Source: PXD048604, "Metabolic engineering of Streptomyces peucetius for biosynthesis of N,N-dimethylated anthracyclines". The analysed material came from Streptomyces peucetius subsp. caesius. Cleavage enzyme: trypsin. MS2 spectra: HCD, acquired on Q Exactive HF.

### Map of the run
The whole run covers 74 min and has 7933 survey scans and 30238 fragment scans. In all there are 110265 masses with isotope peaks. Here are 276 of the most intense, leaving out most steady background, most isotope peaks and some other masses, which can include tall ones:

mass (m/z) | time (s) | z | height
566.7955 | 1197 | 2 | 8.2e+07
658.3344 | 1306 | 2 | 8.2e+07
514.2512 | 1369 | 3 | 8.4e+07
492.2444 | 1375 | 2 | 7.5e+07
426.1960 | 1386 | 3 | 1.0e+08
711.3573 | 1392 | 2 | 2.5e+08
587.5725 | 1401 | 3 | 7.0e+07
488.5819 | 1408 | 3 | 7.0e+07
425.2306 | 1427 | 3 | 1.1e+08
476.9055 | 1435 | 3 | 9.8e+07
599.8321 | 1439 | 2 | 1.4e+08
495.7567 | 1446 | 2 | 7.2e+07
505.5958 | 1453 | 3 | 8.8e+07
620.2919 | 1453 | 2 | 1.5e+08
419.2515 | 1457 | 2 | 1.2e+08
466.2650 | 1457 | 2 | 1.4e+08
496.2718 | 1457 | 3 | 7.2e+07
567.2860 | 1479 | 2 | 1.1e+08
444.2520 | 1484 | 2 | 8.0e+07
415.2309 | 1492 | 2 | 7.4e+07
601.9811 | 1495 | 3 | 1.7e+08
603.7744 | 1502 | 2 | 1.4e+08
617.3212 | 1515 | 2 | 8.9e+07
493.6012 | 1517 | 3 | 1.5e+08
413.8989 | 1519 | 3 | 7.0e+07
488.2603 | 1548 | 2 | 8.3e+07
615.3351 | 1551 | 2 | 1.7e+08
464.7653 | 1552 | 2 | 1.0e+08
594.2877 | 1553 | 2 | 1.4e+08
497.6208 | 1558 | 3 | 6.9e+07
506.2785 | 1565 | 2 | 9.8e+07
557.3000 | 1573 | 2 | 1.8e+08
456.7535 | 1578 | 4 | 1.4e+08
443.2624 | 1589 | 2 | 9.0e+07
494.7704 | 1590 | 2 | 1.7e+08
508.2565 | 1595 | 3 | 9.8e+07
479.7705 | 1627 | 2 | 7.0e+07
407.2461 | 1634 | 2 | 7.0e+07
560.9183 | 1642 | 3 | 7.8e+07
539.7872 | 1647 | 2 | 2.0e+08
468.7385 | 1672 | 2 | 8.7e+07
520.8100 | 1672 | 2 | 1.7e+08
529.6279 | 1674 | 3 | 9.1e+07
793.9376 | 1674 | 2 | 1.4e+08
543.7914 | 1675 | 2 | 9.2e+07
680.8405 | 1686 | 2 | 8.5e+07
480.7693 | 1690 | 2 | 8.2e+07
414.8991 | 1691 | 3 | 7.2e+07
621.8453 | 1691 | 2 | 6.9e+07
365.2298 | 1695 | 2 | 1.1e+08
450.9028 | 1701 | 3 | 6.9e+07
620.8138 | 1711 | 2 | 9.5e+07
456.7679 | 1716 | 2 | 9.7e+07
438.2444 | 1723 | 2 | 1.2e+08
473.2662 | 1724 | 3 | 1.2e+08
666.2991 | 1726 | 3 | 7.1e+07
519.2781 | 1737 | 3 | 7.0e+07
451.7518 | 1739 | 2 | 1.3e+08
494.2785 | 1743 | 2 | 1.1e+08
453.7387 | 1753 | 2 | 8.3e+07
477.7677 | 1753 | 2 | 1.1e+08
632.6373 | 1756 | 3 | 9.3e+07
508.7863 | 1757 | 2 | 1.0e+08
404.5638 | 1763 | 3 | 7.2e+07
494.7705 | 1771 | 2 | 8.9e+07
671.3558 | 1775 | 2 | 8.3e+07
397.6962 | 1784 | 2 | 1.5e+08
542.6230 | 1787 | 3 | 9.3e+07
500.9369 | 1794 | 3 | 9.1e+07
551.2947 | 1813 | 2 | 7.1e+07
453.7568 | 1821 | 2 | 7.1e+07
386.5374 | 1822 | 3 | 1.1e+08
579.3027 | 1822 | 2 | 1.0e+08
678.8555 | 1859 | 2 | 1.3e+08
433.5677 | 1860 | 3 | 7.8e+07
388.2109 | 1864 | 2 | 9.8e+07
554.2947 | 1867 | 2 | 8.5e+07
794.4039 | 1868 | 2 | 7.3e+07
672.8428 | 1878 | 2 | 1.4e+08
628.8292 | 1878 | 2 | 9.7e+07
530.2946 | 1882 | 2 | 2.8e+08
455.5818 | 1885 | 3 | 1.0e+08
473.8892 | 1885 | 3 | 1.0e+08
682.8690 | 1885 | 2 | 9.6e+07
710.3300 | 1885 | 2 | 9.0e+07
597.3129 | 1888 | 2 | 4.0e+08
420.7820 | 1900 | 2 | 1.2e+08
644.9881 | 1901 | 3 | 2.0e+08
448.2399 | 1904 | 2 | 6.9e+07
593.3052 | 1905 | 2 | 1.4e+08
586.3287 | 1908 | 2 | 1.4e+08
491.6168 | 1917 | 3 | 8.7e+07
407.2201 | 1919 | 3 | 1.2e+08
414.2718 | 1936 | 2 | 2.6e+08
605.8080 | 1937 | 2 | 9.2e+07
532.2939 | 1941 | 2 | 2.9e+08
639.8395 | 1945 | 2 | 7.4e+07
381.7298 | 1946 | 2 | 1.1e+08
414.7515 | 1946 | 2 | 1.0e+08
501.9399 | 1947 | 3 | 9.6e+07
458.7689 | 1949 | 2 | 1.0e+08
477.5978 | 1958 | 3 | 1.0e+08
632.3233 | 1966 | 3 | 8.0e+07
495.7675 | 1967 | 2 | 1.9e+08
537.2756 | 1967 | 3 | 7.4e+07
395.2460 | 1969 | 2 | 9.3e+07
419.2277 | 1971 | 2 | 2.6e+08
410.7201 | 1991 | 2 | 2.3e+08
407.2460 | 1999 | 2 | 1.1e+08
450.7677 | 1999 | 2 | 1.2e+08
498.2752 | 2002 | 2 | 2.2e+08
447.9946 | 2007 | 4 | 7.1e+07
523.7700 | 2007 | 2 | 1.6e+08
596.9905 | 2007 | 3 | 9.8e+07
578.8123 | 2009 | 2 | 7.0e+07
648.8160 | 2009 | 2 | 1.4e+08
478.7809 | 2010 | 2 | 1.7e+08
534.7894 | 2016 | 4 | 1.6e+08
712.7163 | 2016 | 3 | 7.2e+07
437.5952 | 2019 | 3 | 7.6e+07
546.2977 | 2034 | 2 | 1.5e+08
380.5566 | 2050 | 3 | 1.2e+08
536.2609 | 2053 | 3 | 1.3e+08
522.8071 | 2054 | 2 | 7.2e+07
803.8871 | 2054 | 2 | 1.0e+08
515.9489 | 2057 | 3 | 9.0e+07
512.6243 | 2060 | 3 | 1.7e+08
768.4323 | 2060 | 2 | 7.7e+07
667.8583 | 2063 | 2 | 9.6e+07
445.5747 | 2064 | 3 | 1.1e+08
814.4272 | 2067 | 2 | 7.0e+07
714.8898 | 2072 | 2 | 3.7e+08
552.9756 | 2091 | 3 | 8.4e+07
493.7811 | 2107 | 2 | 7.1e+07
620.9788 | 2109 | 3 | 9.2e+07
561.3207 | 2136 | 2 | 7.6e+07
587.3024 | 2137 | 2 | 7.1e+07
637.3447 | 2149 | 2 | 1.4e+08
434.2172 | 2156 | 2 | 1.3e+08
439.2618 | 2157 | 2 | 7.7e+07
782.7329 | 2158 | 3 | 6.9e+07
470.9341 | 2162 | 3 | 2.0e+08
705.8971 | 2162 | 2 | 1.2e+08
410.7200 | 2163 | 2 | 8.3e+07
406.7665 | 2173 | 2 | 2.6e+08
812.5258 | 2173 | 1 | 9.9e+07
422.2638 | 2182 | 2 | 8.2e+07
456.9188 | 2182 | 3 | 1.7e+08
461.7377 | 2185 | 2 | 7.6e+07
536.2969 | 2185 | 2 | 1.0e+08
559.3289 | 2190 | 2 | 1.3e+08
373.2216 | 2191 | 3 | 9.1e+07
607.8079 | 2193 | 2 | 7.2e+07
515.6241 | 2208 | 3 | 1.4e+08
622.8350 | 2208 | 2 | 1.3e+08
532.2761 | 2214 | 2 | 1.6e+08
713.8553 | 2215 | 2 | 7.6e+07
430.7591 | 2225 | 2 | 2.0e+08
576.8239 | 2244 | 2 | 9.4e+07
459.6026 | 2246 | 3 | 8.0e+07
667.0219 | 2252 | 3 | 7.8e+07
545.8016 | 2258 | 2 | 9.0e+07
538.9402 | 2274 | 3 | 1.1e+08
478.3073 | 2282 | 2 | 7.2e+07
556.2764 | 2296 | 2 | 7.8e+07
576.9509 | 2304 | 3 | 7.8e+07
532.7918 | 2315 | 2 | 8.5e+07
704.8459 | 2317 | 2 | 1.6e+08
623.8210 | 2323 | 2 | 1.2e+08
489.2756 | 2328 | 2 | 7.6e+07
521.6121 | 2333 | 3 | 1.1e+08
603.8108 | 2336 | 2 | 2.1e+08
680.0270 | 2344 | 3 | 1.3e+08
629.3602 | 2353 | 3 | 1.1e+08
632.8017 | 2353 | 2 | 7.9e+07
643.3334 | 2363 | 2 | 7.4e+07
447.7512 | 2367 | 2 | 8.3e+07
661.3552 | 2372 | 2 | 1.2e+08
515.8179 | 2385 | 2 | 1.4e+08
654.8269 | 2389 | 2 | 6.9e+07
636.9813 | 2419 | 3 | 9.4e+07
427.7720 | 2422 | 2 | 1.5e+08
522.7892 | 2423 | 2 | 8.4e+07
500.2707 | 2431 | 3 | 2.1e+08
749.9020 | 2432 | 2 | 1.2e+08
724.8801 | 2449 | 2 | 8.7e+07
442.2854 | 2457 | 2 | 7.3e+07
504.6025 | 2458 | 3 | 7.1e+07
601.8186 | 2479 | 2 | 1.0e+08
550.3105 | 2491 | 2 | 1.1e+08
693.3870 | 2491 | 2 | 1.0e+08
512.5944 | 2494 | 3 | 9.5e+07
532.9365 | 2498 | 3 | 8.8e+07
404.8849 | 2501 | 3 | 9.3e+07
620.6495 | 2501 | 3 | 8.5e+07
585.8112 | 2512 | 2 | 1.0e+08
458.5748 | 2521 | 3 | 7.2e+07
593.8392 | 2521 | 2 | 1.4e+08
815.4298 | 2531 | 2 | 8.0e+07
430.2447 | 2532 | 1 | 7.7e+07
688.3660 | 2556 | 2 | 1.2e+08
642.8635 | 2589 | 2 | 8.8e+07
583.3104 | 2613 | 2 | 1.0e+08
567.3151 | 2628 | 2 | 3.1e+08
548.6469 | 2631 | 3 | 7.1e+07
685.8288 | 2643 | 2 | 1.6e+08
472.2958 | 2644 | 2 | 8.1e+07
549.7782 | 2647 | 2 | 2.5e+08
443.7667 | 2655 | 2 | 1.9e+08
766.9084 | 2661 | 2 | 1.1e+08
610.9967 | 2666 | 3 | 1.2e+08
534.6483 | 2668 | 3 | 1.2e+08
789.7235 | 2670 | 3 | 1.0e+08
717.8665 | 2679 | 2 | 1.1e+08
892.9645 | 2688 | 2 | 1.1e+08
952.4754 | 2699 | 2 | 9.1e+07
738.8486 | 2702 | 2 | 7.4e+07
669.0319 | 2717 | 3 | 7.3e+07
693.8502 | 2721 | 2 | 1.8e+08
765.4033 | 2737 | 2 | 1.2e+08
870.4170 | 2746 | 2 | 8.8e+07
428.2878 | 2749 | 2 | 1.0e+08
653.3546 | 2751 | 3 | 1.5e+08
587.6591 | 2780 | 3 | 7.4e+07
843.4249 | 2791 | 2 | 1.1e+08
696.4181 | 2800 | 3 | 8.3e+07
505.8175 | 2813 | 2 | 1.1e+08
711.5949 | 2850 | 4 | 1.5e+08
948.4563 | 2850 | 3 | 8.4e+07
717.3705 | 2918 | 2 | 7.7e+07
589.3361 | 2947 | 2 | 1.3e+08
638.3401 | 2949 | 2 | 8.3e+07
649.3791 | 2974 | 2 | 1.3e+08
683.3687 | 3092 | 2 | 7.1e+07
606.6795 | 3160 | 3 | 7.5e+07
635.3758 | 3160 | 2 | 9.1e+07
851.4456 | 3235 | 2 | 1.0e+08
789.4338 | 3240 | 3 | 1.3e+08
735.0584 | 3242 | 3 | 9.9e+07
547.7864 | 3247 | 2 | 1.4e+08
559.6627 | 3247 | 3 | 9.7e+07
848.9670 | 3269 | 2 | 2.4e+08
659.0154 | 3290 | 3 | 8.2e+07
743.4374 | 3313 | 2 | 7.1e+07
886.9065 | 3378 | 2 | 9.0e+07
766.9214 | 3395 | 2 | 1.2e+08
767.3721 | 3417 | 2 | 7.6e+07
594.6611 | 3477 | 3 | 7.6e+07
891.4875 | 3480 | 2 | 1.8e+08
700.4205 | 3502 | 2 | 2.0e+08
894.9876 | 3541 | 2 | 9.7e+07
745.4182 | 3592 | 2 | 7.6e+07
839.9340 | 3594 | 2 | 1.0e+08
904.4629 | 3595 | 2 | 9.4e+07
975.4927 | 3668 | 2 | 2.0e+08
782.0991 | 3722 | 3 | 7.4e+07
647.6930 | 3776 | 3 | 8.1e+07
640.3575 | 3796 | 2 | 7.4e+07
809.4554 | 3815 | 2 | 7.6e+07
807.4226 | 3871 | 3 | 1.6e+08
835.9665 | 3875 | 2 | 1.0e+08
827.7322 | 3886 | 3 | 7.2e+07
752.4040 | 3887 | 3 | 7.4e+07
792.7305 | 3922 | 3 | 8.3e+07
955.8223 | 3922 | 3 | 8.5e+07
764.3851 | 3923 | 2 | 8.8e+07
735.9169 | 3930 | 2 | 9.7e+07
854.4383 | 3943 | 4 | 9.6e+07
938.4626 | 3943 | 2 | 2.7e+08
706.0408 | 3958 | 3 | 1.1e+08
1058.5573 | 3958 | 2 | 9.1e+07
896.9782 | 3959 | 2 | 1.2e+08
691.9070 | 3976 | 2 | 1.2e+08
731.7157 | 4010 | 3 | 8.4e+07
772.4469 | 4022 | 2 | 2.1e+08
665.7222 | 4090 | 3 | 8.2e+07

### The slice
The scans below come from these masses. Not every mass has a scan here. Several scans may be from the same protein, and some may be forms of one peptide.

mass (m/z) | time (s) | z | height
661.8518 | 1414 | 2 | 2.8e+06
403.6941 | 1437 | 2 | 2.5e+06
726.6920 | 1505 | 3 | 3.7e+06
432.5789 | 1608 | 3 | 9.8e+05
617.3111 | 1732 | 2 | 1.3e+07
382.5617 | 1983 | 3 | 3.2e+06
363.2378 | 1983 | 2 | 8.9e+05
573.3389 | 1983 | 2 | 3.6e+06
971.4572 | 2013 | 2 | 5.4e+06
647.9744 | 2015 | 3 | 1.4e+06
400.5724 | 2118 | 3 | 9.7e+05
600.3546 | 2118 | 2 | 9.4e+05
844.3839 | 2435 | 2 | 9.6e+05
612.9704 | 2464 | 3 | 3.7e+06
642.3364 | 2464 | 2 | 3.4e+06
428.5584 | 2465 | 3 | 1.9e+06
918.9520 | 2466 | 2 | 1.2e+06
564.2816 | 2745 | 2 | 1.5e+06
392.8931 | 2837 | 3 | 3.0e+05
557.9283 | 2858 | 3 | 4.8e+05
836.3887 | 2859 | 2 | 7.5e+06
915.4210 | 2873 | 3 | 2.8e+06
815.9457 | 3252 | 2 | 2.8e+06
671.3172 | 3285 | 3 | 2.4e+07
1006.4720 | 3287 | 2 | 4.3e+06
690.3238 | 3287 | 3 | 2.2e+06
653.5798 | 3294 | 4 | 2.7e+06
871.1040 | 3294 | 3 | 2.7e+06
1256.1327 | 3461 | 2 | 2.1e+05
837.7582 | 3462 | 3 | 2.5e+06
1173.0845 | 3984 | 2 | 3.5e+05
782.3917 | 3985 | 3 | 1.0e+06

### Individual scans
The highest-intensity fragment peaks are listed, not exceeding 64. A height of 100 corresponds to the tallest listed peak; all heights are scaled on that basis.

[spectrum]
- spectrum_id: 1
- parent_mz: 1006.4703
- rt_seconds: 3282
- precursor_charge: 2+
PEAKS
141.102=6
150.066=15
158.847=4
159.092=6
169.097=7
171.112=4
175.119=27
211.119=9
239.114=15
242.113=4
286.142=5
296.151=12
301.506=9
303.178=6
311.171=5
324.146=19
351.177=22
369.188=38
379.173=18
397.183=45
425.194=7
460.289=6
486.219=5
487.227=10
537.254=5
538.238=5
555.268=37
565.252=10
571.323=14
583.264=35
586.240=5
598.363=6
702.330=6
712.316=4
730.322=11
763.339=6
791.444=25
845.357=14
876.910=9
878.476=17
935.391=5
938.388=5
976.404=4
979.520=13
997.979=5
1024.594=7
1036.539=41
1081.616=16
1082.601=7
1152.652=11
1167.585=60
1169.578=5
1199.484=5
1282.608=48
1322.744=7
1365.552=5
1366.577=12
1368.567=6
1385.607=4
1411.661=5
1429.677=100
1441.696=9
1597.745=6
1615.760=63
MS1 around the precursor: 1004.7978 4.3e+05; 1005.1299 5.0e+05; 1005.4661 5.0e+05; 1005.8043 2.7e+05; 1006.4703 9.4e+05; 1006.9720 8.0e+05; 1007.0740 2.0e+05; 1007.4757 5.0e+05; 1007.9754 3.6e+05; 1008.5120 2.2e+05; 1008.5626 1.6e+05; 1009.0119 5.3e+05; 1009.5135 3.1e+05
Matched peaks: y1 +R (175.119), y4 +TAI (460.289), y7 +PSF (791.444), y8 +S (878.476), y9 +T (979.520), y10 +G (1036.539), y11 +M (1167.585), y12 +D (1282.608), y13 +F (1429.677), y14 +W (1615.760), y15++ +H (876.910), b4 (397.183), b5 +W (583.264), b6 +F (730.322), b7 +D (845.357), b8 +M (976.404), y13-H2O (1411.661), y14-H2O (1597.745), b3-H2O (242.113), b4-H2O (379.173), b5-H2O (565.252), b6-H2O (712.316), a4 (369.188), a5 (555.268), internal-TH-CO (211.119), internal-TH (239.114), internal-TSP (286.142), internal-HW-CO (296.151), internal-HW (324.146), internal-THW (425.194), internal-HWFD (586.240), imm W (159.092)
Peptide matches:
* GTTHWFDMGTSPSFTAIR 99%

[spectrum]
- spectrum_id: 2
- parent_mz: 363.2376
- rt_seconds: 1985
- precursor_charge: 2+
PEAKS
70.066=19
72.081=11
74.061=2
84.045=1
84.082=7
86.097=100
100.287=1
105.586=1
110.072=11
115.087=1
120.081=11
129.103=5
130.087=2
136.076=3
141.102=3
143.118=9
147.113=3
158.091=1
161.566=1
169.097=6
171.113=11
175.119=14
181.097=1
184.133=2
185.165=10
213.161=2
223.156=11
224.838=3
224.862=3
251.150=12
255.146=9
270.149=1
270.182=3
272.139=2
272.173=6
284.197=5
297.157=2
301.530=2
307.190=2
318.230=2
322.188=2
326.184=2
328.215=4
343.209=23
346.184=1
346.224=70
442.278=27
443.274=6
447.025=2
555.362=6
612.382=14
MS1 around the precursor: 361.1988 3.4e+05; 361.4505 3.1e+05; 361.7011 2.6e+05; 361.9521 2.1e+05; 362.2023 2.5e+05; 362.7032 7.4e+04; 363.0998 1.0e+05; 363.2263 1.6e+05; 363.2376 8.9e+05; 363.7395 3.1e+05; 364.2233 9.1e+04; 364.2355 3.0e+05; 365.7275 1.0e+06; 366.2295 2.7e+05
Matched peaks: y1 +R (175.119), y2 +P (272.173), y3 +A (343.209), y4 +V (442.278), y5 +L (555.362), y6 +G (612.382), b2 +LG (171.113), b3 +L (284.197), y1-NH3 (158.091), y2-NH3 (255.146), y3-NH3 (326.184), a2 (143.118), internal-AP-CO (141.102), internal-AP (169.097), internal-LV-CO (185.165), internal-LV (213.161), internal-GLV (270.182), imm P (70.066), imm V (72.081), imm L/I (86.097)
Peptide matches:
* LGLVAPR 99%

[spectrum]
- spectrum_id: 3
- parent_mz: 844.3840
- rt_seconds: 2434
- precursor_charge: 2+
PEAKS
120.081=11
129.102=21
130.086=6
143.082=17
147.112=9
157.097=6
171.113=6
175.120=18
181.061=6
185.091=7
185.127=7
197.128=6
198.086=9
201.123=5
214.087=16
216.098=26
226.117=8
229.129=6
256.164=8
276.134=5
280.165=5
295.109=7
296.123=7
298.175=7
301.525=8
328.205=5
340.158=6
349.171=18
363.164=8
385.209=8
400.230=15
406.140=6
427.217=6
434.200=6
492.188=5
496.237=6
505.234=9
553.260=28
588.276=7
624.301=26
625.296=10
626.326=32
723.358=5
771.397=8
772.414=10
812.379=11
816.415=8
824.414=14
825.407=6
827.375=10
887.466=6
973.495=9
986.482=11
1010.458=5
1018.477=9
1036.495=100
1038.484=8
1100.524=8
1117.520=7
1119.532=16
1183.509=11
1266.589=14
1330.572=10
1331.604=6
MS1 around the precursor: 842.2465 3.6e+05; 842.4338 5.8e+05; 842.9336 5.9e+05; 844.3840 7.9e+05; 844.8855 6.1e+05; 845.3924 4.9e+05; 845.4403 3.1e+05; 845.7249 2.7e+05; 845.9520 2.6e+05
Matched peaks: y1 +K (147.112), y3 +SD (349.171), y4 +F (496.237), y5 +G (553.260), y6 +A (624.301), y7 +V (723.358), y8 +T (824.414), y10 +PD (1036.495), y11 +M[+15.9949] (1183.509), y12 +F (1330.572), b2 +AA (143.082), b5 +SQF (505.234), y1-H2O (129.102), y1-NH3 (130.086), y10-H2O (1018.477), y11-CH4SO (1119.532), y12-CH4SO (1266.589), b4-H2O (340.158), b6-CH4SO (588.276), b11-H2O (1117.520), precursor-CH4SO++ (812.379), internal-VA (171.113), internal-SQ-H2O (198.086), internal-TV (201.123), internal-SQ (216.098), internal-QF (276.134), internal-FM[+15.9949] (295.109), internal-SQF (363.164), internal-ASQF (434.200), imm F (120.081)
Peptide matches:
* AASQFM[+15.9949]PDTVAGFSDK 99%

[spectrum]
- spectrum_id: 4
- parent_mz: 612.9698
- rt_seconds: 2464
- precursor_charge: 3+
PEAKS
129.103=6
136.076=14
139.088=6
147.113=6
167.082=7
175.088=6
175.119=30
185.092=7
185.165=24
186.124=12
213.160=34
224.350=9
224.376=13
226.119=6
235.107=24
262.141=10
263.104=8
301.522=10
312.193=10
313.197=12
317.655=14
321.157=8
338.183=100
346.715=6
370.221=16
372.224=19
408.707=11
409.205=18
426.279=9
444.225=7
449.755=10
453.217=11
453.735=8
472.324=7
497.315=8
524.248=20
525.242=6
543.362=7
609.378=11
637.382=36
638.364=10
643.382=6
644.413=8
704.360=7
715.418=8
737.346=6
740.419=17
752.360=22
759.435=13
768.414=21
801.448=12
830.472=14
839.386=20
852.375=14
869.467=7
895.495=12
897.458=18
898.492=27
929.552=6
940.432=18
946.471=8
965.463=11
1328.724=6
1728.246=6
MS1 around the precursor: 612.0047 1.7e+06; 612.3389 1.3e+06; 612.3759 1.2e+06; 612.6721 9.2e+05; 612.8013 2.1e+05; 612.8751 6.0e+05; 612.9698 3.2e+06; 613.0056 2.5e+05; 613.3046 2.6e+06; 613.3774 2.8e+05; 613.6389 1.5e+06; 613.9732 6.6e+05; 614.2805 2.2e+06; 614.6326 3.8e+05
Matched peaks: y1 +R (175.119), y2 +Y (338.183), y3 +D (453.217), y4 +A (524.248), y6 +DL (752.360), y7 +S (839.386), y8 +T (940.432), b3 +NVR (370.221), b6 +PGL (637.382), b7 +M (768.414), b8 +E (897.458), y2-NH3 (321.157), a2 (186.124), a7 (740.419), a8 (869.467), imm Y (136.076)
Peptide matches:
* NVRPGLMETSDLADYR 99%
Likely co-fragmented peptide: DRHPQVTAVADTAALIR [z=3] - y4 (472.324), y5 (543.362), y6 (644.413), y7 (759.435), y8 (830.472)

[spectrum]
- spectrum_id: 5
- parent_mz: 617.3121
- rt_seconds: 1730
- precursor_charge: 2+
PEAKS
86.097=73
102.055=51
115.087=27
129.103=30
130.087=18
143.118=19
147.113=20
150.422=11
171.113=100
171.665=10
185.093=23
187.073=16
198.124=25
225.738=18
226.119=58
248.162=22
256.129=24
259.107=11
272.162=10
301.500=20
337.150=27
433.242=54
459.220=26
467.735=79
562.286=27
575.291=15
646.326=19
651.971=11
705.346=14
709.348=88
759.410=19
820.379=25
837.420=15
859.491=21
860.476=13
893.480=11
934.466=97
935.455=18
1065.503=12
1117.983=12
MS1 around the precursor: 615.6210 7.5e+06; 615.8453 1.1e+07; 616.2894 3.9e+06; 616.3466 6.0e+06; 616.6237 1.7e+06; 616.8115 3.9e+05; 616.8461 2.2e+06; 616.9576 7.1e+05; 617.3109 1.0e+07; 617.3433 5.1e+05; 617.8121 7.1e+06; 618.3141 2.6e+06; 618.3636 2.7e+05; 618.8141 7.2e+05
Matched peaks: y1 +K (147.113), y2 +T (248.162), y4 +GQ (433.242), y5 +E (562.286), y6 +F (709.348), y7 +Q (837.420), y8 +P (934.466), y8++ (467.735), b2 +LG (171.113), y1-H2O (129.103), y1-NH3 (130.087), y7-NH3 (820.379), y8-NH3++ (459.220), a2 (143.118), a3 (272.162), internal-GE (187.073), internal-PQ-CO (198.124), internal-PQ (226.119), imm L/I (86.097), imm E (102.055)
Peptide matches:
* LGEPQFEGQTK 99%
From: DNA gyrase subunit B (gyrB, A0ABY6II57)

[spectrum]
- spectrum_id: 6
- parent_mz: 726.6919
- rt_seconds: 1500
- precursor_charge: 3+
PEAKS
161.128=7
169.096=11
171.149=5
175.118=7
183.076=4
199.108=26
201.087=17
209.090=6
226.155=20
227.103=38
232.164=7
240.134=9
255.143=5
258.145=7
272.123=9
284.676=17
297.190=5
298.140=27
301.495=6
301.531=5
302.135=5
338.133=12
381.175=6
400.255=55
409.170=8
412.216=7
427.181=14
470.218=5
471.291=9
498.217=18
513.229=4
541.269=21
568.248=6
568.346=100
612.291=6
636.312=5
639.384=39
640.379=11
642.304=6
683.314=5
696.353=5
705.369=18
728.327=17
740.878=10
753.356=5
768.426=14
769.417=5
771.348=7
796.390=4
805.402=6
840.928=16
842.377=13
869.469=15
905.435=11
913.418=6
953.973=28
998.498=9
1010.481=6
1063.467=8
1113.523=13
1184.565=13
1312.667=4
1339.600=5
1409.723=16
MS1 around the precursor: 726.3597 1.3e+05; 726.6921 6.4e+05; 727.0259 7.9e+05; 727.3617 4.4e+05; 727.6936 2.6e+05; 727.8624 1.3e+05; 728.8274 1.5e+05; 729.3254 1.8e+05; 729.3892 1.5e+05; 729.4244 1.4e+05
Matched peaks: none
Peptide matches: not identified

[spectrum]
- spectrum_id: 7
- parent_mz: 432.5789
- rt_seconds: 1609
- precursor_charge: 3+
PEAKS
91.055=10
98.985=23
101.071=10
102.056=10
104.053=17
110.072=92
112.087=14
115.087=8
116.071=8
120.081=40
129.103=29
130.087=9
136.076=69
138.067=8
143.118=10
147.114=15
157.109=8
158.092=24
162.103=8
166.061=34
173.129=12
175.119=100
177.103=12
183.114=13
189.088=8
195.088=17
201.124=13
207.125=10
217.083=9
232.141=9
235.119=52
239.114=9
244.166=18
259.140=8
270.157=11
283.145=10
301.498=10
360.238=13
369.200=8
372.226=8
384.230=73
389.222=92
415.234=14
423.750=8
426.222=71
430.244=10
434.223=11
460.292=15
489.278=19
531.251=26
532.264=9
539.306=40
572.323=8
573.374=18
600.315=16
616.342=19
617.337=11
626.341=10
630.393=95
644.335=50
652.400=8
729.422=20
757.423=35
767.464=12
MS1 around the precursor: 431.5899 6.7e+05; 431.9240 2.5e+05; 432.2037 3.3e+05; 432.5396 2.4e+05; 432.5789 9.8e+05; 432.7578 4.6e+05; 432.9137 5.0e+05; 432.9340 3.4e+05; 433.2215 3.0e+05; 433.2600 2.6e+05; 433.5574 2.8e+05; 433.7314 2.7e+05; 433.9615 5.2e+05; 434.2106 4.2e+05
Matched peaks: y1 +R (175.119), y2 +G (232.141), y5 +LSG (489.278), y6 +H (626.341), y1-H2O (157.109), y1-NH3 (158.092), imm H (110.072), imm R-NH3 (112.087)
Peptide matches:
* RLATLDHLSGGR 40%
* anything else 60%

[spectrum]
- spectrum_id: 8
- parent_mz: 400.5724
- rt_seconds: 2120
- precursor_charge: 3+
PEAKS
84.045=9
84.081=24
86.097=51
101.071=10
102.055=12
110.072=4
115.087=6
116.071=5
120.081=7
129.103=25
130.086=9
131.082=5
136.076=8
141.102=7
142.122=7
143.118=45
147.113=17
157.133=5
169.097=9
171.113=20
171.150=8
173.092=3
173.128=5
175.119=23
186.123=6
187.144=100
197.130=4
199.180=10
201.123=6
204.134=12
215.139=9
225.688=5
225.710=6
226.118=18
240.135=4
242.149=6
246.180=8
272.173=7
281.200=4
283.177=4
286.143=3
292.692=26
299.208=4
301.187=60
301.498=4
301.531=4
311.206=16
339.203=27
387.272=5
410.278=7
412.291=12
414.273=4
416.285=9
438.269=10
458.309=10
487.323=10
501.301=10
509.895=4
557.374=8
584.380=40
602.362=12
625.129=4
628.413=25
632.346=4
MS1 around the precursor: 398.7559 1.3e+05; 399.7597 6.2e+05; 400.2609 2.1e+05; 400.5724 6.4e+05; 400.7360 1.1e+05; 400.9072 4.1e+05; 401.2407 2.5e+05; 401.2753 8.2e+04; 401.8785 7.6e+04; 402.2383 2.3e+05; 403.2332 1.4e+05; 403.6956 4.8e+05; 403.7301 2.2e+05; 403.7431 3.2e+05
Matched peaks: y1 +K (147.113), y2 +G (204.134), y3 +P (301.187), y4 +L (414.273), y5 +S (501.301), b2 +KG (186.123), b3 +L (299.208), b4 +L (412.291), y1-H2O (129.103), y1-NH3 (130.086), y3-H2O (283.177), y5-H2O++ (242.149), b2-NH3 (169.097), b3-H2O (281.200), b3-H2O++ (141.102), imm E-H2O (84.045), imm K-NH3 (84.081), imm L/I (86.097), imm E (102.055)
Peptide matches:
* KGLLESASLPGK 99%
From: DNA gyrase subunit B (gyrB, A0ABY6II57)

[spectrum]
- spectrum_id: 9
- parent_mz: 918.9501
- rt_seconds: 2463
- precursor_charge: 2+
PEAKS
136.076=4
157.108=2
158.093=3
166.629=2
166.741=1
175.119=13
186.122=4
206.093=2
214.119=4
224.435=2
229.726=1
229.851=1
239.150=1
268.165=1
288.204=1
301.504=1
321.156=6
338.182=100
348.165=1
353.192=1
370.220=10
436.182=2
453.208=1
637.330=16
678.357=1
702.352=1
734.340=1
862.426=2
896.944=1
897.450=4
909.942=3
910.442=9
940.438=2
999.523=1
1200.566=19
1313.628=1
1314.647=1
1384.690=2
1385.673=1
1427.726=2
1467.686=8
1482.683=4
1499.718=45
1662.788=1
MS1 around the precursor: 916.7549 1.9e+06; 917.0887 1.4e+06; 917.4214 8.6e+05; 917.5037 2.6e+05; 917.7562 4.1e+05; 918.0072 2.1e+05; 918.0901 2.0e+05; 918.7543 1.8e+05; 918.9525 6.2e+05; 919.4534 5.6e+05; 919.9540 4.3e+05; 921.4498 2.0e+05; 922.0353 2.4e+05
Same neutral mass as scan 4, at another charge and at about the same time. Shared peaks include scan 4's b3, b8, y1, y2, y3 and y8.
Matched peaks: y1 +R (175.119), y2 +Y (338.182), y3 +D (453.208), y5 +LA (637.330), y8 +TSD (940.438), y13 (1467.686), y13++ (734.340), b2 +NV (214.119), b3 +R (370.220), b8 (897.450), b11 +TSD (1200.566), b13 +LA (1384.690), b14 +D (1499.718), b15 +Y (1662.788), y1-H2O (157.108), y1-NH3 (158.093), y2-NH3 (321.156), y3-NH3 (436.182), b3-NH3 (353.192), b14-NH3 (1482.683), a2 (186.122), precursor-H2O++ (909.942), precursor-NH3++ (910.442), internal-PGL (268.165), imm Y (136.076)
Peptide matches:
* NVRPGLMETSDLADYR 99%

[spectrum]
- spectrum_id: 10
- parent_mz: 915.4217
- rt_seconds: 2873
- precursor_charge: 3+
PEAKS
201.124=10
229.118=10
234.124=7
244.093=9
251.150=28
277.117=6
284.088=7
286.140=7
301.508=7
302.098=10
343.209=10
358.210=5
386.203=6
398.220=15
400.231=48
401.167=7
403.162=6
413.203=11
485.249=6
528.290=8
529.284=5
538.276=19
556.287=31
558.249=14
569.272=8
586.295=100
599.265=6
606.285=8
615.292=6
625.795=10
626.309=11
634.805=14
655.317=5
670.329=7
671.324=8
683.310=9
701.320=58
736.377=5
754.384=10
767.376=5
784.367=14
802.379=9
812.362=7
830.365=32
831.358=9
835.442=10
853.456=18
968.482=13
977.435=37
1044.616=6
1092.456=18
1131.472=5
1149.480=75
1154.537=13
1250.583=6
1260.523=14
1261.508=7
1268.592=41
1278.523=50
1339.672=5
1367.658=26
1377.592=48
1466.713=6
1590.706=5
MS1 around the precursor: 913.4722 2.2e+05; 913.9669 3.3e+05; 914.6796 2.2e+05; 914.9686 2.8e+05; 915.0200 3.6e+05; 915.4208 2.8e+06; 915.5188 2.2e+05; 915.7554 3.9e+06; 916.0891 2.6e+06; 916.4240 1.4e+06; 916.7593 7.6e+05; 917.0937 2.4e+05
Matched peaks: y3 +PAR (343.209), y4 +G (400.231), y6 +GE (586.295), y7 +N[+0.9840] (701.320), y8 +E (830.365), y9 +F (977.435), y10 +D (1092.456), y11 +G (1149.480), y12 +E (1278.523), y13 +V (1377.592), y16 +GGV (1590.706), b2 +LH (251.150), b3 +F (398.220), b4 +S (485.249), b5 +A (556.287), b7 +PT (754.384), b8 +V (853.456), b9 +D (968.482), b11 +GE (1154.537), b12++ +G (606.285), b13 +G (1268.592), b13++ (634.805), b14 +V (1367.658), b15 +V (1466.713), y6-NH3 (569.272), y7-H2O (683.310), y8-H2O (812.362), y11-H2O (1131.472), y12-H2O (1260.523), y12-NH3 (1261.508), b4-H2O++ (234.124), b5-H2O (538.276), b7-H2O (736.377), b8-H2O (835.442), b13-H2O (1250.583), b13-H2O++ (625.795), a5 (528.290), a14 (1339.672), internal-TV (201.124), internal-VE (229.118), internal-GEG (244.093), internal-FE (277.117), internal-DGE-H2O (284.088), internal-VEG (286.140), internal-DGE (302.098), internal-VDGE (401.167), internal-PTVD (413.203), internal-PTVDGE (599.265)
Peptide matches:
* LHFSAPTVDGEGGVVEGDFEN[+0.9840]GEGPAR 99%

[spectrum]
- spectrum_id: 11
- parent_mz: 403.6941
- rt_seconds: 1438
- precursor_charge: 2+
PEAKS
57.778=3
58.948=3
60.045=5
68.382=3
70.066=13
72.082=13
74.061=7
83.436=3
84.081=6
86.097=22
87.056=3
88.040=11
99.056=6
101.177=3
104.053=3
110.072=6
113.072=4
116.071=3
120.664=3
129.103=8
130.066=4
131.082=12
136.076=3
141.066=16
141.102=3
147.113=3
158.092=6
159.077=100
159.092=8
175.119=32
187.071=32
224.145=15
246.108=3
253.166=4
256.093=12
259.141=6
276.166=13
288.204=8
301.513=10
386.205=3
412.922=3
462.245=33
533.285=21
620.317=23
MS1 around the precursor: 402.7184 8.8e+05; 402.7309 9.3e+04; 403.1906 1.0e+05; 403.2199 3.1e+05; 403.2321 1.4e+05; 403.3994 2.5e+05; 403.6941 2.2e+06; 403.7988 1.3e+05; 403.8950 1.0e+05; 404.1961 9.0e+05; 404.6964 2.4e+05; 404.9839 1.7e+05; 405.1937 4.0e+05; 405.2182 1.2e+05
Matched peaks: y1 +R (175.119), y2 +T (276.166), y3 +W (462.245), y4 +A (533.285), y5 +S (620.317), b2 +DA (187.071), y1-NH3 (158.092), y2-NH3 (259.141), b3-H2O (256.093), a1 (88.040), a2 (159.077), a3 (246.108), imm S (60.045), imm T (74.061), imm W (159.092)
Peptide matches:
* DASAWTR 99%

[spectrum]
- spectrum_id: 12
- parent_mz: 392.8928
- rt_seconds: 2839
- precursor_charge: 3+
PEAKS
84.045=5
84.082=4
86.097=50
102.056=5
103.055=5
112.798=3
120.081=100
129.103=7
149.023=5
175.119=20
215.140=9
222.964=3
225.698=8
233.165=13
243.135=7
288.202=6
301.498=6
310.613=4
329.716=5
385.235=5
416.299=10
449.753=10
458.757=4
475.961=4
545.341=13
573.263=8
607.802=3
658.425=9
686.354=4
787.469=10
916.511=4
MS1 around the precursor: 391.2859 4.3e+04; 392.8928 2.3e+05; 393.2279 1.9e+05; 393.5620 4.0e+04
Matched peaks: y1 +R (175.119), y2 +L (288.202), y3 +K (416.299), y4 +E (545.341), y5 +L (658.425), y5++ (329.716), y6 +E (787.469), y7 +E (916.511), y7++ (458.757), y6-H2O++ (385.235), y7-H2O++ (449.753), a2 (233.165), internal-LE-CO (215.140), internal-LE (243.135), imm E-H2O (84.045), imm K-NH3 (84.082), imm L/I (86.097), imm E (102.056), imm F (120.081)
Peptide matches:
* FLEELEKLR 99%

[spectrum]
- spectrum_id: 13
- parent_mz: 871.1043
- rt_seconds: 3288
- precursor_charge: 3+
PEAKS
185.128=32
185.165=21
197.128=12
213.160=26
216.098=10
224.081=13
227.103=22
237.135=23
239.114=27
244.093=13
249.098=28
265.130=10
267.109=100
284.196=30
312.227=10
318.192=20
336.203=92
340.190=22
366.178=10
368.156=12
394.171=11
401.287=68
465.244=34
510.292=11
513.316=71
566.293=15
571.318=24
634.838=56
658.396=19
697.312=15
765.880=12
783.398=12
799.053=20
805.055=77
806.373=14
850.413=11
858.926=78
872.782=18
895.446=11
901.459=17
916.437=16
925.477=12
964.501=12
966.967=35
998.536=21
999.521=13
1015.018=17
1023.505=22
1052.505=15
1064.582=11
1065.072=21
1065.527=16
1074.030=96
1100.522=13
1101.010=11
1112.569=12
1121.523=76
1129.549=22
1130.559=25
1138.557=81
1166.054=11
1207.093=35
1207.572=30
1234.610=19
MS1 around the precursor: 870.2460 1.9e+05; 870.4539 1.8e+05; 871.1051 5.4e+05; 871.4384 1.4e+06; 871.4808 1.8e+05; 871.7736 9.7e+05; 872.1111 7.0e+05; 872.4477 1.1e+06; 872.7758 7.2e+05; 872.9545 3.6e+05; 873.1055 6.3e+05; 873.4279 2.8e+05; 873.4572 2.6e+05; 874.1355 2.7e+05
Matched peaks: y3 +IIR (401.287), y6 +AAD (658.396), y8 +NE (901.459), y9 +P (998.536), y10 +N (1112.569), y11++ +R (634.838), y13++ +FD (765.880), y14++ +W (858.926), y15++ +D (916.437), y16++ +T (966.967), y17++ +L (1023.505), y18++ +T (1074.030), y19++ +E (1138.557), y20++ +H (1207.093), y20+++ (805.055), b3 +VVH (336.203), b4 +E (465.244), b5 +T (566.293), b6++ +L (340.190), b8 +TD (895.446), y14-NH3++ (850.413), y18-NH3++ (1065.527), y19-H2O++ (1129.549), b3-H2O (318.192), internal-NE-CO (216.098), internal-VH (237.135), internal-HE-CO (239.114), internal-NE (244.093), internal-HE-H2O (249.098), internal-HE (267.109), internal-VHE (366.178), internal-HET (368.156)
Peptide matches:
* VVHETLTDWFDRNPNEAADIIR 99%
From: DNA gyrase subunit B (gyrB, A0ABY6II57)

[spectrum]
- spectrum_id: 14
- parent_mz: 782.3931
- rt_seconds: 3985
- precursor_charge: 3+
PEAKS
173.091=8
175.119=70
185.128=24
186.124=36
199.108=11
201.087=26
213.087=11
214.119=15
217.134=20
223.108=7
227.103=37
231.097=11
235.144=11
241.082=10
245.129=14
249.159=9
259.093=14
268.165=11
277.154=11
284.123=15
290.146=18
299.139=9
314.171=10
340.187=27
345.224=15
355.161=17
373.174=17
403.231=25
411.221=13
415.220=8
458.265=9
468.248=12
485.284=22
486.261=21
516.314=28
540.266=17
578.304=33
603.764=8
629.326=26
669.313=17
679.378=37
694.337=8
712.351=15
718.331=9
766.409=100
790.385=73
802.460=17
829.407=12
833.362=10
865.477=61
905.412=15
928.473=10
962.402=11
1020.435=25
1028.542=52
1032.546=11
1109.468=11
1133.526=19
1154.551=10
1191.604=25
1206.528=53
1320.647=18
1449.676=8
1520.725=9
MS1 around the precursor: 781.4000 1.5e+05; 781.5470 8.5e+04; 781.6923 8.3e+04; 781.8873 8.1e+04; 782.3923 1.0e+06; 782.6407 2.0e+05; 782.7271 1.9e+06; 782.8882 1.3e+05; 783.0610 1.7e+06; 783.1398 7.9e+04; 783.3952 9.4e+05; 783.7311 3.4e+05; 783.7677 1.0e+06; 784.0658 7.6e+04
Matched peaks: y1 +R (175.119), y2 +D (290.146), y3 +L (403.231), y4 +L (516.314), y5 +Y (679.378), y6 +S (766.409), y7 +V (865.477), y8 +Y (1028.542), y9 +Y (1191.604), y10 +E (1320.647), y12 +AE (1520.725), b2 +IA (185.128), b3 +E (314.171), b4 +T (415.220), b5 +A (486.261), b7 +PE (712.351), b11 (1154.551), b5-H2O (468.248), b7-H2O (694.337), a5 (458.265), internal-TA (173.091), internal-PE-CO (199.108), internal-AE (201.087), internal-ET-H2O (213.087), internal-PE (227.103), internal-ET (231.097), internal-EE-H2O (241.082), internal-YL-CO (249.159), internal-EE (259.093), internal-YL (277.154), internal-PEI (340.187), internal-AETA (373.174), internal-APEI (411.221), internal-PEIAE (540.266), internal-PEIAEE (669.313)
Peptide matches:
* IAETAPEIAEEYYVSYLLDR 99%

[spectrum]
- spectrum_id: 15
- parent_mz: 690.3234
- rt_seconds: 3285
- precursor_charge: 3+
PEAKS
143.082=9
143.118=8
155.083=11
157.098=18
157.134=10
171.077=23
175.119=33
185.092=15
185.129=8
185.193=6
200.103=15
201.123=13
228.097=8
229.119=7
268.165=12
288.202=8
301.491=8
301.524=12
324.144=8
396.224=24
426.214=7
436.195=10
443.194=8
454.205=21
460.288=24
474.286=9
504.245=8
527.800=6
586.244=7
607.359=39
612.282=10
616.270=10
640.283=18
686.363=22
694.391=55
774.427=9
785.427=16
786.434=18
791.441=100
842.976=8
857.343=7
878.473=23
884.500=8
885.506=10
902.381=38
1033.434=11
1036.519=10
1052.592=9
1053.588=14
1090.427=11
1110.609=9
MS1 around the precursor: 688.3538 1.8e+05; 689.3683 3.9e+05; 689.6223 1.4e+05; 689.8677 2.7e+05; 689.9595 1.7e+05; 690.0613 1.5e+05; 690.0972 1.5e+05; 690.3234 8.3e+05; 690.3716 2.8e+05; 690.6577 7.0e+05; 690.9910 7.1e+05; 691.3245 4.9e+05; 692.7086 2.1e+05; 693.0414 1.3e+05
Compared with scan 1, the neutral mass is about 57.02 Da heavier. The peaks in common include that scan's y1, y4, y7 and y8. Shifted by that mass: that scan's b4 to 454.205, b5 to 640.283, b7 to 902.381.
Matched peaks: y1 +R (175.119), y2 +I (288.202), y4 +TA (460.288), y5 +F (607.359), y6 +S (694.391), y7 +P (791.441), y7++ (396.224), y8 +S (878.473), b4 (454.205), b5 +W (640.283), b7 +FD (902.381), b4-H2O (436.195), internal-SP-CO (157.098), internal-AI-CO (157.134), internal-SP (185.092), internal-AI (185.129), internal-HW (324.144), internal-PSFTA (504.245), internal-HWFD (586.244)
Peptide matches:
* [+57.0215]-GTTHWFDMGTSPSFTAIR 65%
* GTTH[+57.0215]WFDMGTSPSFTAIR 10%
* anything else 25%
Localization is not certain.

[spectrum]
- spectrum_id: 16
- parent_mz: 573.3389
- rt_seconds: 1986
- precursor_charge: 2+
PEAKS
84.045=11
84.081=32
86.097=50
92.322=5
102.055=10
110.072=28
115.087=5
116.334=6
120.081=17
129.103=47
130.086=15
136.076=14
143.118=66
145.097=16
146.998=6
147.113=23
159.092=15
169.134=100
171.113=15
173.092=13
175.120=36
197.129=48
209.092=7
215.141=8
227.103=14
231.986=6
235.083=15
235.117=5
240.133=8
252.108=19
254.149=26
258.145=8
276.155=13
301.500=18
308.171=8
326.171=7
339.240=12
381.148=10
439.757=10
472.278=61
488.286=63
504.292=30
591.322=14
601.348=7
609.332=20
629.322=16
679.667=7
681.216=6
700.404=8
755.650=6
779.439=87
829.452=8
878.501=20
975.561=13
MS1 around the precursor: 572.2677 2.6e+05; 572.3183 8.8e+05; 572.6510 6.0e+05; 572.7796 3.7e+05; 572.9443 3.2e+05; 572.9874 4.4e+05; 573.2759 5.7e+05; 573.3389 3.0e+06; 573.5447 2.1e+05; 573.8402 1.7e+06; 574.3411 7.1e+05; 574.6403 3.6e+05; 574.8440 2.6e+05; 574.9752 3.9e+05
Matched peaks: y1 +K (147.113), y2 +E (276.155), y4 +PV (472.278), y5 +H (609.332), y7 +GI (779.439), y8 +V (878.501), y8++ (439.757), y9 +P (975.561), y9++ (488.286), b2 +GI (171.113), y1-H2O (129.103), y1-NH3 (130.086), y2-H2O (258.145), y5-H2O (591.322), a2 (143.118), internal-PV-CO (169.134), internal-PV (197.129), internal-HP (235.117), internal-PVG (254.149), internal-GIH (308.171), internal-PVE (326.171), internal-PVGIH (504.292), internal-PVGIHP (601.348), imm E-H2O (84.045), imm K-NH3 (84.081), imm L/I (86.097), imm E (102.055), imm H (110.072)
Peptide matches:
* GIPVGIHPVEK 99%
From: DNA gyrase subunit B (gyrB, A0ABY6II57)

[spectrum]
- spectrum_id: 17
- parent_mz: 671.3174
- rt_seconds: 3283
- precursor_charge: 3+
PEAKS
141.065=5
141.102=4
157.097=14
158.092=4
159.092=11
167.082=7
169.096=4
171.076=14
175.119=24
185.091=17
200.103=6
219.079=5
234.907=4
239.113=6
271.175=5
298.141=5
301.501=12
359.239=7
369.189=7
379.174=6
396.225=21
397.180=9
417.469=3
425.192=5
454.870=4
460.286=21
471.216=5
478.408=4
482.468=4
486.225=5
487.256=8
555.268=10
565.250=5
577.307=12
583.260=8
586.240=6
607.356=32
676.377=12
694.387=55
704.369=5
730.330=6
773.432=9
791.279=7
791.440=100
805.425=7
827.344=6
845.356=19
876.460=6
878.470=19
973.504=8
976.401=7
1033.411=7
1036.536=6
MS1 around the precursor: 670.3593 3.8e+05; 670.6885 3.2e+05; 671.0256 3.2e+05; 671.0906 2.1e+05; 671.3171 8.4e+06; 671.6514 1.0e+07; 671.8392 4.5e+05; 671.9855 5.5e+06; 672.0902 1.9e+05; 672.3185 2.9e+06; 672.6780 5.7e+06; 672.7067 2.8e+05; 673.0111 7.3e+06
Same neutral mass as scan 1, in a different charge state and at about the same time. The peaks in common include that scan's b6, b7, b8, y1, y4, y7, y8 and y10.
Matched peaks: y1 +R (175.119), y3 +AI (359.239), y4 +T (460.286), y5 +F (607.356), y6 +S (694.387), y7 +P (791.440), y7++ (396.225), y8 +S (878.470), y10 +GT (1036.536), b4 (397.180), b5 +W (583.260), b6 +F (730.330), b7 +D (845.356), b8 +M (976.401), b9 +G (1033.411), b15++ (827.344), y1-NH3 (158.092), y2-NH3 (271.175), y6-H2O (676.377), y7-H2O (773.432), b2-H2O (141.065), b4-H2O (379.174), b5-H2O (565.250), a4 (369.189), a5 (555.268), internal-SP-CO (157.097), internal-SP-H2O (167.082), internal-SP (185.091), internal-TH (239.113), internal-THW (425.192), internal-HWF (471.216), internal-HWFD (586.240), imm W (159.092)
Peptide matches:
* GTTHWFDMGTSPSFTAIR 99%

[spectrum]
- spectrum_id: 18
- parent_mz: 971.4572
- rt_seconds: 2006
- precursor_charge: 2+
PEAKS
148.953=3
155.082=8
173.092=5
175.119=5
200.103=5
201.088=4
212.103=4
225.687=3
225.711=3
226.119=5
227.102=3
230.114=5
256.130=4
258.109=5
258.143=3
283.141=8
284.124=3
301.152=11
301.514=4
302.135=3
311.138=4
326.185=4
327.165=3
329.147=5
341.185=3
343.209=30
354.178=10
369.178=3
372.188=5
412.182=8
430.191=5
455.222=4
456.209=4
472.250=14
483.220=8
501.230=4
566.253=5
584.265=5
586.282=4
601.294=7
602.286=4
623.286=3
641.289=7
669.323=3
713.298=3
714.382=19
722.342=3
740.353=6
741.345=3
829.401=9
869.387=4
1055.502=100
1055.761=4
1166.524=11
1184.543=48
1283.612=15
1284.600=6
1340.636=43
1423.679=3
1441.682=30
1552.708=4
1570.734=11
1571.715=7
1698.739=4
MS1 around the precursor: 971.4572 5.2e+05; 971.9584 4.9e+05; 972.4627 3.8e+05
Matched peaks: y1 +R (175.119), y3 +PA (343.209), y4 +E (472.250), y5 +E (601.294), y6 +I (714.382), y7 +D (829.401), y9 +PE (1055.502), y10 +E (1184.543), y11 +V (1283.612), y12 +G (1340.636), y13 +T (1441.682), y14 +E (1570.734), b2 +AT (173.092), b4 +AG (301.152), b5 +A (372.188), b6 +E (501.230), y3-NH3 (326.185), y4-NH3 (455.222), y10-H2O (1166.524), y13-H2O (1423.679), y14-H2O (1552.708), b2-H2O (155.082), b3-H2O (226.119), b4-H2O (283.141), b5-H2O (354.178), b6-H2O (483.220), b7-H2O (584.265), b8-H2O (641.289), b9-H2O (740.353), internal-AGA (200.103), internal-AE (201.088), internal-TAG-H2O (212.103), internal-EP (227.102), internal-TAG (230.114), internal-GAE (258.109), internal-TGV (258.143), internal-AET-H2O (284.124), internal-AET (302.135), internal-AGAE (329.147), internal-PEDIEE (713.298)
Peptide matches:
* ATAGAETGVEPEDIEEPAR 99%
From: a variant or close relative of DNA gyrase subunit B (gyrB, A0ABY6II57)

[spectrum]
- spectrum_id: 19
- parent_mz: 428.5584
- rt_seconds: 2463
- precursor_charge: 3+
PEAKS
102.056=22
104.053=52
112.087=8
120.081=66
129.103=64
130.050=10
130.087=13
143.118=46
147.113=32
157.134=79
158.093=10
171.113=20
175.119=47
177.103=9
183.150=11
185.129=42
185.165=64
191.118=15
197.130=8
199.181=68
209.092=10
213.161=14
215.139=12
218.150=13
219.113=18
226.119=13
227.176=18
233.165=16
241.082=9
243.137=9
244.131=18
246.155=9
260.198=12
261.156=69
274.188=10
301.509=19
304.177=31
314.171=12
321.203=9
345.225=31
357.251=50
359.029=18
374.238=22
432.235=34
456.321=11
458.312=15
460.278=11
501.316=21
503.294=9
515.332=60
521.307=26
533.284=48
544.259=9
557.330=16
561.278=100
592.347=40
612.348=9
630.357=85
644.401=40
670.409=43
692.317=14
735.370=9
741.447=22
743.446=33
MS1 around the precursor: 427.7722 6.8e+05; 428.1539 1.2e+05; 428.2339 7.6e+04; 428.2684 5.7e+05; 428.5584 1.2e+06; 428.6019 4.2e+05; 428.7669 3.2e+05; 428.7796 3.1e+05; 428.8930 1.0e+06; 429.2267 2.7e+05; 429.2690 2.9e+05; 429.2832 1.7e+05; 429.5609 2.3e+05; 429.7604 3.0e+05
Matched peaks: y1 +K (147.113), y2 +N (261.156), y3 +L (374.238), y4 +F (521.307), y5 +A (592.347), b2 +RF (304.177), b3 +Q (432.235), b4 +E (561.278), b5 +M (692.317), y1-H2O (129.103), y1-NH3 (130.087), y2-NH3 (244.131), y4-H2O (503.294), a4 (533.284), imm E (102.056), imm M (104.053), imm R-NH3 (112.087), imm F (120.081)
Peptide matches:
* RFQEMAFLNK 99%
From: DNA gyrase subunit B (gyrB, A0ABY6II57)
Likely co-fragmented peptide: LALEAPLK [z=2] - b2 (185.129), y2 (260.198), y3 (357.251), y5 (557.330), y6 (670.409), y7 (741.447)

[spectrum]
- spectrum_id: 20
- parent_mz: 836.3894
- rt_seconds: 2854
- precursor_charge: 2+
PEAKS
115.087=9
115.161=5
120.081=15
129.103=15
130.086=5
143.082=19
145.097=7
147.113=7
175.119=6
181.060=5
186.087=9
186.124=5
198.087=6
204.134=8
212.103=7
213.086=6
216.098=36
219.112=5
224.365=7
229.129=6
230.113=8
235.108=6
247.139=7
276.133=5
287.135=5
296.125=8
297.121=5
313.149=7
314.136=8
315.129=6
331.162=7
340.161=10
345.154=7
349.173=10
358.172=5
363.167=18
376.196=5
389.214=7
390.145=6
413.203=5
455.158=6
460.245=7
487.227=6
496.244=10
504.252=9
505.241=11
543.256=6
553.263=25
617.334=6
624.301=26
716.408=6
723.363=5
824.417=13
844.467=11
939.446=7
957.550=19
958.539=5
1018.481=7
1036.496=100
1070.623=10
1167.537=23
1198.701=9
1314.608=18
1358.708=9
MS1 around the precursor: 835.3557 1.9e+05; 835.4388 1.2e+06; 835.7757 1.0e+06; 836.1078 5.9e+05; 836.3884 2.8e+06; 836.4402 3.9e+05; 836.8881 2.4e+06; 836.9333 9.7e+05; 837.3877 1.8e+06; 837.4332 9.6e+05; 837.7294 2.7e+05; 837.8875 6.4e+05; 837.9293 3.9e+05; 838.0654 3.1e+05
Compared with scan 3, this peptide measures about 15.99 Da lighter. Shared peaks include scan 3's y1, y3, y4, y5, y6, y7, y8 and y10. Moved by the same mass: that scan's y11 to 1167.537, y12 to 1314.608.
Matched peaks: y1 +K (147.113), y3 +SD (349.173), y4 +F (496.244), y5 +G (553.263), y6 +A (624.301), y7 +V (723.363), y8 +T (824.417), y9 +D (939.446), y10 +P (1036.496), y11 +M (1167.537), y12 +F (1314.608), b2 +AA (143.082), b3 +S (230.113), b4 +Q (358.172), b5 +F (505.241), y1-H2O (129.103), y1-NH3 (130.086), y3-H2O (331.162), y10-H2O (1018.481), b3-H2O (212.103), b4-H2O (340.161), b5-H2O (487.227), a2 (115.087), internal-SQ-H2O (198.087), internal-PD (213.086), internal-SQ (216.098), internal-FS (235.108), internal-QF (276.133), internal-ASQ (287.135), internal-PDT-H2O (296.125), internal-PDT (314.136), internal-SQF-H2O (345.154), internal-SQF (363.167), internal-PDTV (413.203), imm F (120.081)
Peptide matches:
* AASQFMPDTVAGFSDK 99%

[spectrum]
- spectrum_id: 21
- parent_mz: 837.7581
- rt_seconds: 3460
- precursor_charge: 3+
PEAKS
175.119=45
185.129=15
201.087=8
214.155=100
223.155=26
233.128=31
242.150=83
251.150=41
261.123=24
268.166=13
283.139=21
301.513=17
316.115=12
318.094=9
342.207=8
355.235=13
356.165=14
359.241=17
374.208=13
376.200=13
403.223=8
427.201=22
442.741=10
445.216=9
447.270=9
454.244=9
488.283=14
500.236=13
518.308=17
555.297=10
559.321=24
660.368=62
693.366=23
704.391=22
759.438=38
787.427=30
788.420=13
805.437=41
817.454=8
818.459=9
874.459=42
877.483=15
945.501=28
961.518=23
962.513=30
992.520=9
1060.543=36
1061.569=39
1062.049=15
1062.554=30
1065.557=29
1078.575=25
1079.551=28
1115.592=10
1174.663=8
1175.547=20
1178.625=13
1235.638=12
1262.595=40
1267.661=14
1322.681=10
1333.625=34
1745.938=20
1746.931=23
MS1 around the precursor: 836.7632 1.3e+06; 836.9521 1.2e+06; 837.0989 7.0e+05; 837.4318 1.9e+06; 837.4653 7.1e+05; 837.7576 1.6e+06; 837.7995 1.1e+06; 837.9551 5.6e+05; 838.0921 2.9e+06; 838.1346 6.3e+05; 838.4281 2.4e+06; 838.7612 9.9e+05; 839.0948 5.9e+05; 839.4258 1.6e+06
Matched peaks: y1 +R (175.119), y3 +AI (359.241), y4 +E (488.283), y5 +A (559.321), y6 +T (660.368), y7 +V (759.438), y8 +D (874.459), y9 +A (945.501), y10 +D (1060.543), y11 +D (1175.547), y12 +S (1262.595), y13 +A (1333.625), b2 +HL (251.150), b4 +PV (447.270), b5 +A (518.308), b6 +W (704.391), b7 +T (805.437), b7++ (403.223), b9 +PY (1065.557), b10 +L (1178.625), b7-H2O (787.427), b8-H2O++ (442.741), a2 (223.155), internal-LA (185.129), internal-AE (201.087), internal-PY-CO (233.128), internal-PY (261.123), internal-PVA (268.166), internal-SDD (318.094), internal-PYL (374.208), internal-PVAW (454.244), internal-PVAWT (555.297)
Peptide matches:
* HLPVAWTPYLASDDADVTAEAIR 99%

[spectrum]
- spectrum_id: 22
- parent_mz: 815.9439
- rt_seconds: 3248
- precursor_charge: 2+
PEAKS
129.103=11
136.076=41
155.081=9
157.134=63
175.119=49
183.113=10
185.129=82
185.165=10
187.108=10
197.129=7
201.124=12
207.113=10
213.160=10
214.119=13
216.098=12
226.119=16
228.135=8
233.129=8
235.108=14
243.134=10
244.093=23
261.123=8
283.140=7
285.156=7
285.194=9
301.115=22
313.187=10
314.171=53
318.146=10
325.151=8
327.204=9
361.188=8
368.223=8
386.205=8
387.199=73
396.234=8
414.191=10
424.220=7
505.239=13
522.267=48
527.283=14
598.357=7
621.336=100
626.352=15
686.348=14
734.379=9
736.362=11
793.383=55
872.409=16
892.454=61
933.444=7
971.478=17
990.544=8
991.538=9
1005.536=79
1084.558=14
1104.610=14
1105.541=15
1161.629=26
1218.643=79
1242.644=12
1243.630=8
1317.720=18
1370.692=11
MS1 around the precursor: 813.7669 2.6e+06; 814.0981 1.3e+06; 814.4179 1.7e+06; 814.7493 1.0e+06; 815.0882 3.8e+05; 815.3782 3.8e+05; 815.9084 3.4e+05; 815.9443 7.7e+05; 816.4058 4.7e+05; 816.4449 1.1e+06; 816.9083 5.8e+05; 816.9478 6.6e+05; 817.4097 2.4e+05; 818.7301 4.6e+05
Matched peaks: y1 +R (175.119), y4 +PSY (522.267), y5 +V (621.336), y6 +D (736.362), y7 +G (793.383), y8 +V (892.454), y9 +I (1005.536), y10 +V (1104.610), y11 +G (1161.629), y12 +G (1218.643), y13 +V (1317.720), b2 +AL (185.129), b3 +E (314.171), b6 +VGG (527.283), b7 +V (626.352), y4-NH3 (505.239), a2 (157.134), a7 (598.357), internal-VI-CO (185.165), internal-VP (197.129), internal-VI (213.160), internal-VGG (214.119), internal-LE (243.134), internal-VGGV (313.187), internal-GGVI (327.204), imm Y (136.076)
Peptide matches:
* ALEVGGVIVGDVPSYR 99%

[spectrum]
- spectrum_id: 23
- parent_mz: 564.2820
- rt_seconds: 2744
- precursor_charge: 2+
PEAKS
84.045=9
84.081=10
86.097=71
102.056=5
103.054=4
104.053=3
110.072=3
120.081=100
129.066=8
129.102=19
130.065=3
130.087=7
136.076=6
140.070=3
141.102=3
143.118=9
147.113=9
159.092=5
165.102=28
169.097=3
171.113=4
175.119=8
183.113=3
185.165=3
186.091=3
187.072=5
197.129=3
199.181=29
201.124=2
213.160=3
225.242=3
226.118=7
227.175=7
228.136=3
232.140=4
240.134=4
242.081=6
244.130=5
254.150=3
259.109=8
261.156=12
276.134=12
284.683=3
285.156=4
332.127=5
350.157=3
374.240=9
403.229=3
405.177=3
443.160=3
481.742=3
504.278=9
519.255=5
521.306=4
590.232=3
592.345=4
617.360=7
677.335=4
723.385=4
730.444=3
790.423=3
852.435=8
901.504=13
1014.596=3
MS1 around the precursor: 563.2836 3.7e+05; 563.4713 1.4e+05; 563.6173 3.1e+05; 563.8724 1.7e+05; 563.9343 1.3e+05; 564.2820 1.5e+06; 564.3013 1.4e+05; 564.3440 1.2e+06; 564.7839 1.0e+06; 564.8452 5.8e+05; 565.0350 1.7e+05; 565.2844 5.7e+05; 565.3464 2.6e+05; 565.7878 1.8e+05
Compared with scan 19, this peptide measures about 156.10 Da lighter. Recurring here: that scan's y1, y2, y3, y4 and y5. Moved by the same mass: scan 19's b3 to 276.134 (b2 here), b4 to 405.177 (b3 here).
Matched peaks: y1 +K (147.113), y2 +N (261.156), y3 +L (374.240), y4 +F (521.306), y5 +A (592.345), y6 +M (723.385), y7 +E (852.435), b2 +FQ (276.134), b3 +E (405.177), y1-H2O (129.102), y1-NH3 (130.087), y2-NH3 (244.130), y4-NH3 (504.278), y8-H2O++ (481.742), b2-NH3 (259.109), b5-NH3 (590.232), internal-LN (228.136), internal-EMA (332.127), imm E-H2O (84.045), imm K-NH3 (84.081), imm L/I (86.097), imm E (102.056), imm M (104.053), imm F (120.081)
Peptide matches:
* FQEMAFLNK 99%
From: DNA gyrase subunit B (gyrB, A0ABY6II57)

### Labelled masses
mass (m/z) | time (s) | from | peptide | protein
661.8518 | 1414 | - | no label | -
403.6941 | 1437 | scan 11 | DASAWTR | -
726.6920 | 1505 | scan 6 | no label | -
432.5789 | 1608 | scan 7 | RLATLDHLSGGR (only a guess) | -
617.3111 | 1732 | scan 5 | LGEPQFEGQTK | gyrB
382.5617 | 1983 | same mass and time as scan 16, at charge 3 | GIPVGIHPVEK | gyrB
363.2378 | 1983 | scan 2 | LGLVAPR | -
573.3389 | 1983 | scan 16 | GIPVGIHPVEK | gyrB
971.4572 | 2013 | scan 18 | ATAGAETGVEPEDIEEPAR | a variant or close relative of gyrB
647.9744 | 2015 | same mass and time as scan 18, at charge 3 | ATAGAETGVEPEDIEEPAR | a variant or close relative of gyrB
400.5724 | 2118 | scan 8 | KGLLESASLPGK | gyrB
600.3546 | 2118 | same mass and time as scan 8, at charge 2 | KGLLESASLPGK | gyrB
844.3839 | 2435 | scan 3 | AASQFM[+15.9949]PDTVAGFSDK | -
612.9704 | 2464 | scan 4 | NVRPGLMETSDLADYR | -
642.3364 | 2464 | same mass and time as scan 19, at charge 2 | RFQEMAFLNK | gyrB
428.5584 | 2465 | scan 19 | RFQEMAFLNK | gyrB
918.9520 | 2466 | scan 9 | NVRPGLMETSDLADYR | -
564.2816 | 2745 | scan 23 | FQEMAFLNK | gyrB
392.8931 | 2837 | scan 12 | FLEELEKLR | -
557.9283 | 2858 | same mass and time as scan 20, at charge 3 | AASQFMPDTVAGFSDK | -
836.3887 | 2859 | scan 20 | AASQFMPDTVAGFSDK | -
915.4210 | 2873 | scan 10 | LHFSAPTVDGEGGVVEGDFEN[+0.9840]GEGPAR | -
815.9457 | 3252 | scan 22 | ALEVGGVIVGDVPSYR | -
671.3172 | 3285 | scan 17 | GTTHWFDMGTSPSFTAIR | -
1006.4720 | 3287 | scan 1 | GTTHWFDMGTSPSFTAIR | -
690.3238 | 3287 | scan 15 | [+57.0215]-GTTHWFDMGTSPSFTAIR (uncertain) | -
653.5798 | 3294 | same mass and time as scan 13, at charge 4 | VVHETLTDWFDRNPNEAADIIR | gyrB
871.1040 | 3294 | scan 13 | VVHETLTDWFDRNPNEAADIIR | gyrB
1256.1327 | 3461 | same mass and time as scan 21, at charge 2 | HLPVAWTPYLASDDADVTAEAIR | -
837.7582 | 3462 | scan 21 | HLPVAWTPYLASDDADVTAEAIR | -
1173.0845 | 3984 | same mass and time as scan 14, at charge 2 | IAETAPEIAEEYYVSYLLDR | -
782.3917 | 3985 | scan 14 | IAETAPEIAEEYYVSYLLDR | -

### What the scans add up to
- Scans 5, 8, 13, 16, 18, 19 and 23: 7 peptides of DNA gyrase subunit B (gyrB, A0ABY6II57) or of its close relatives.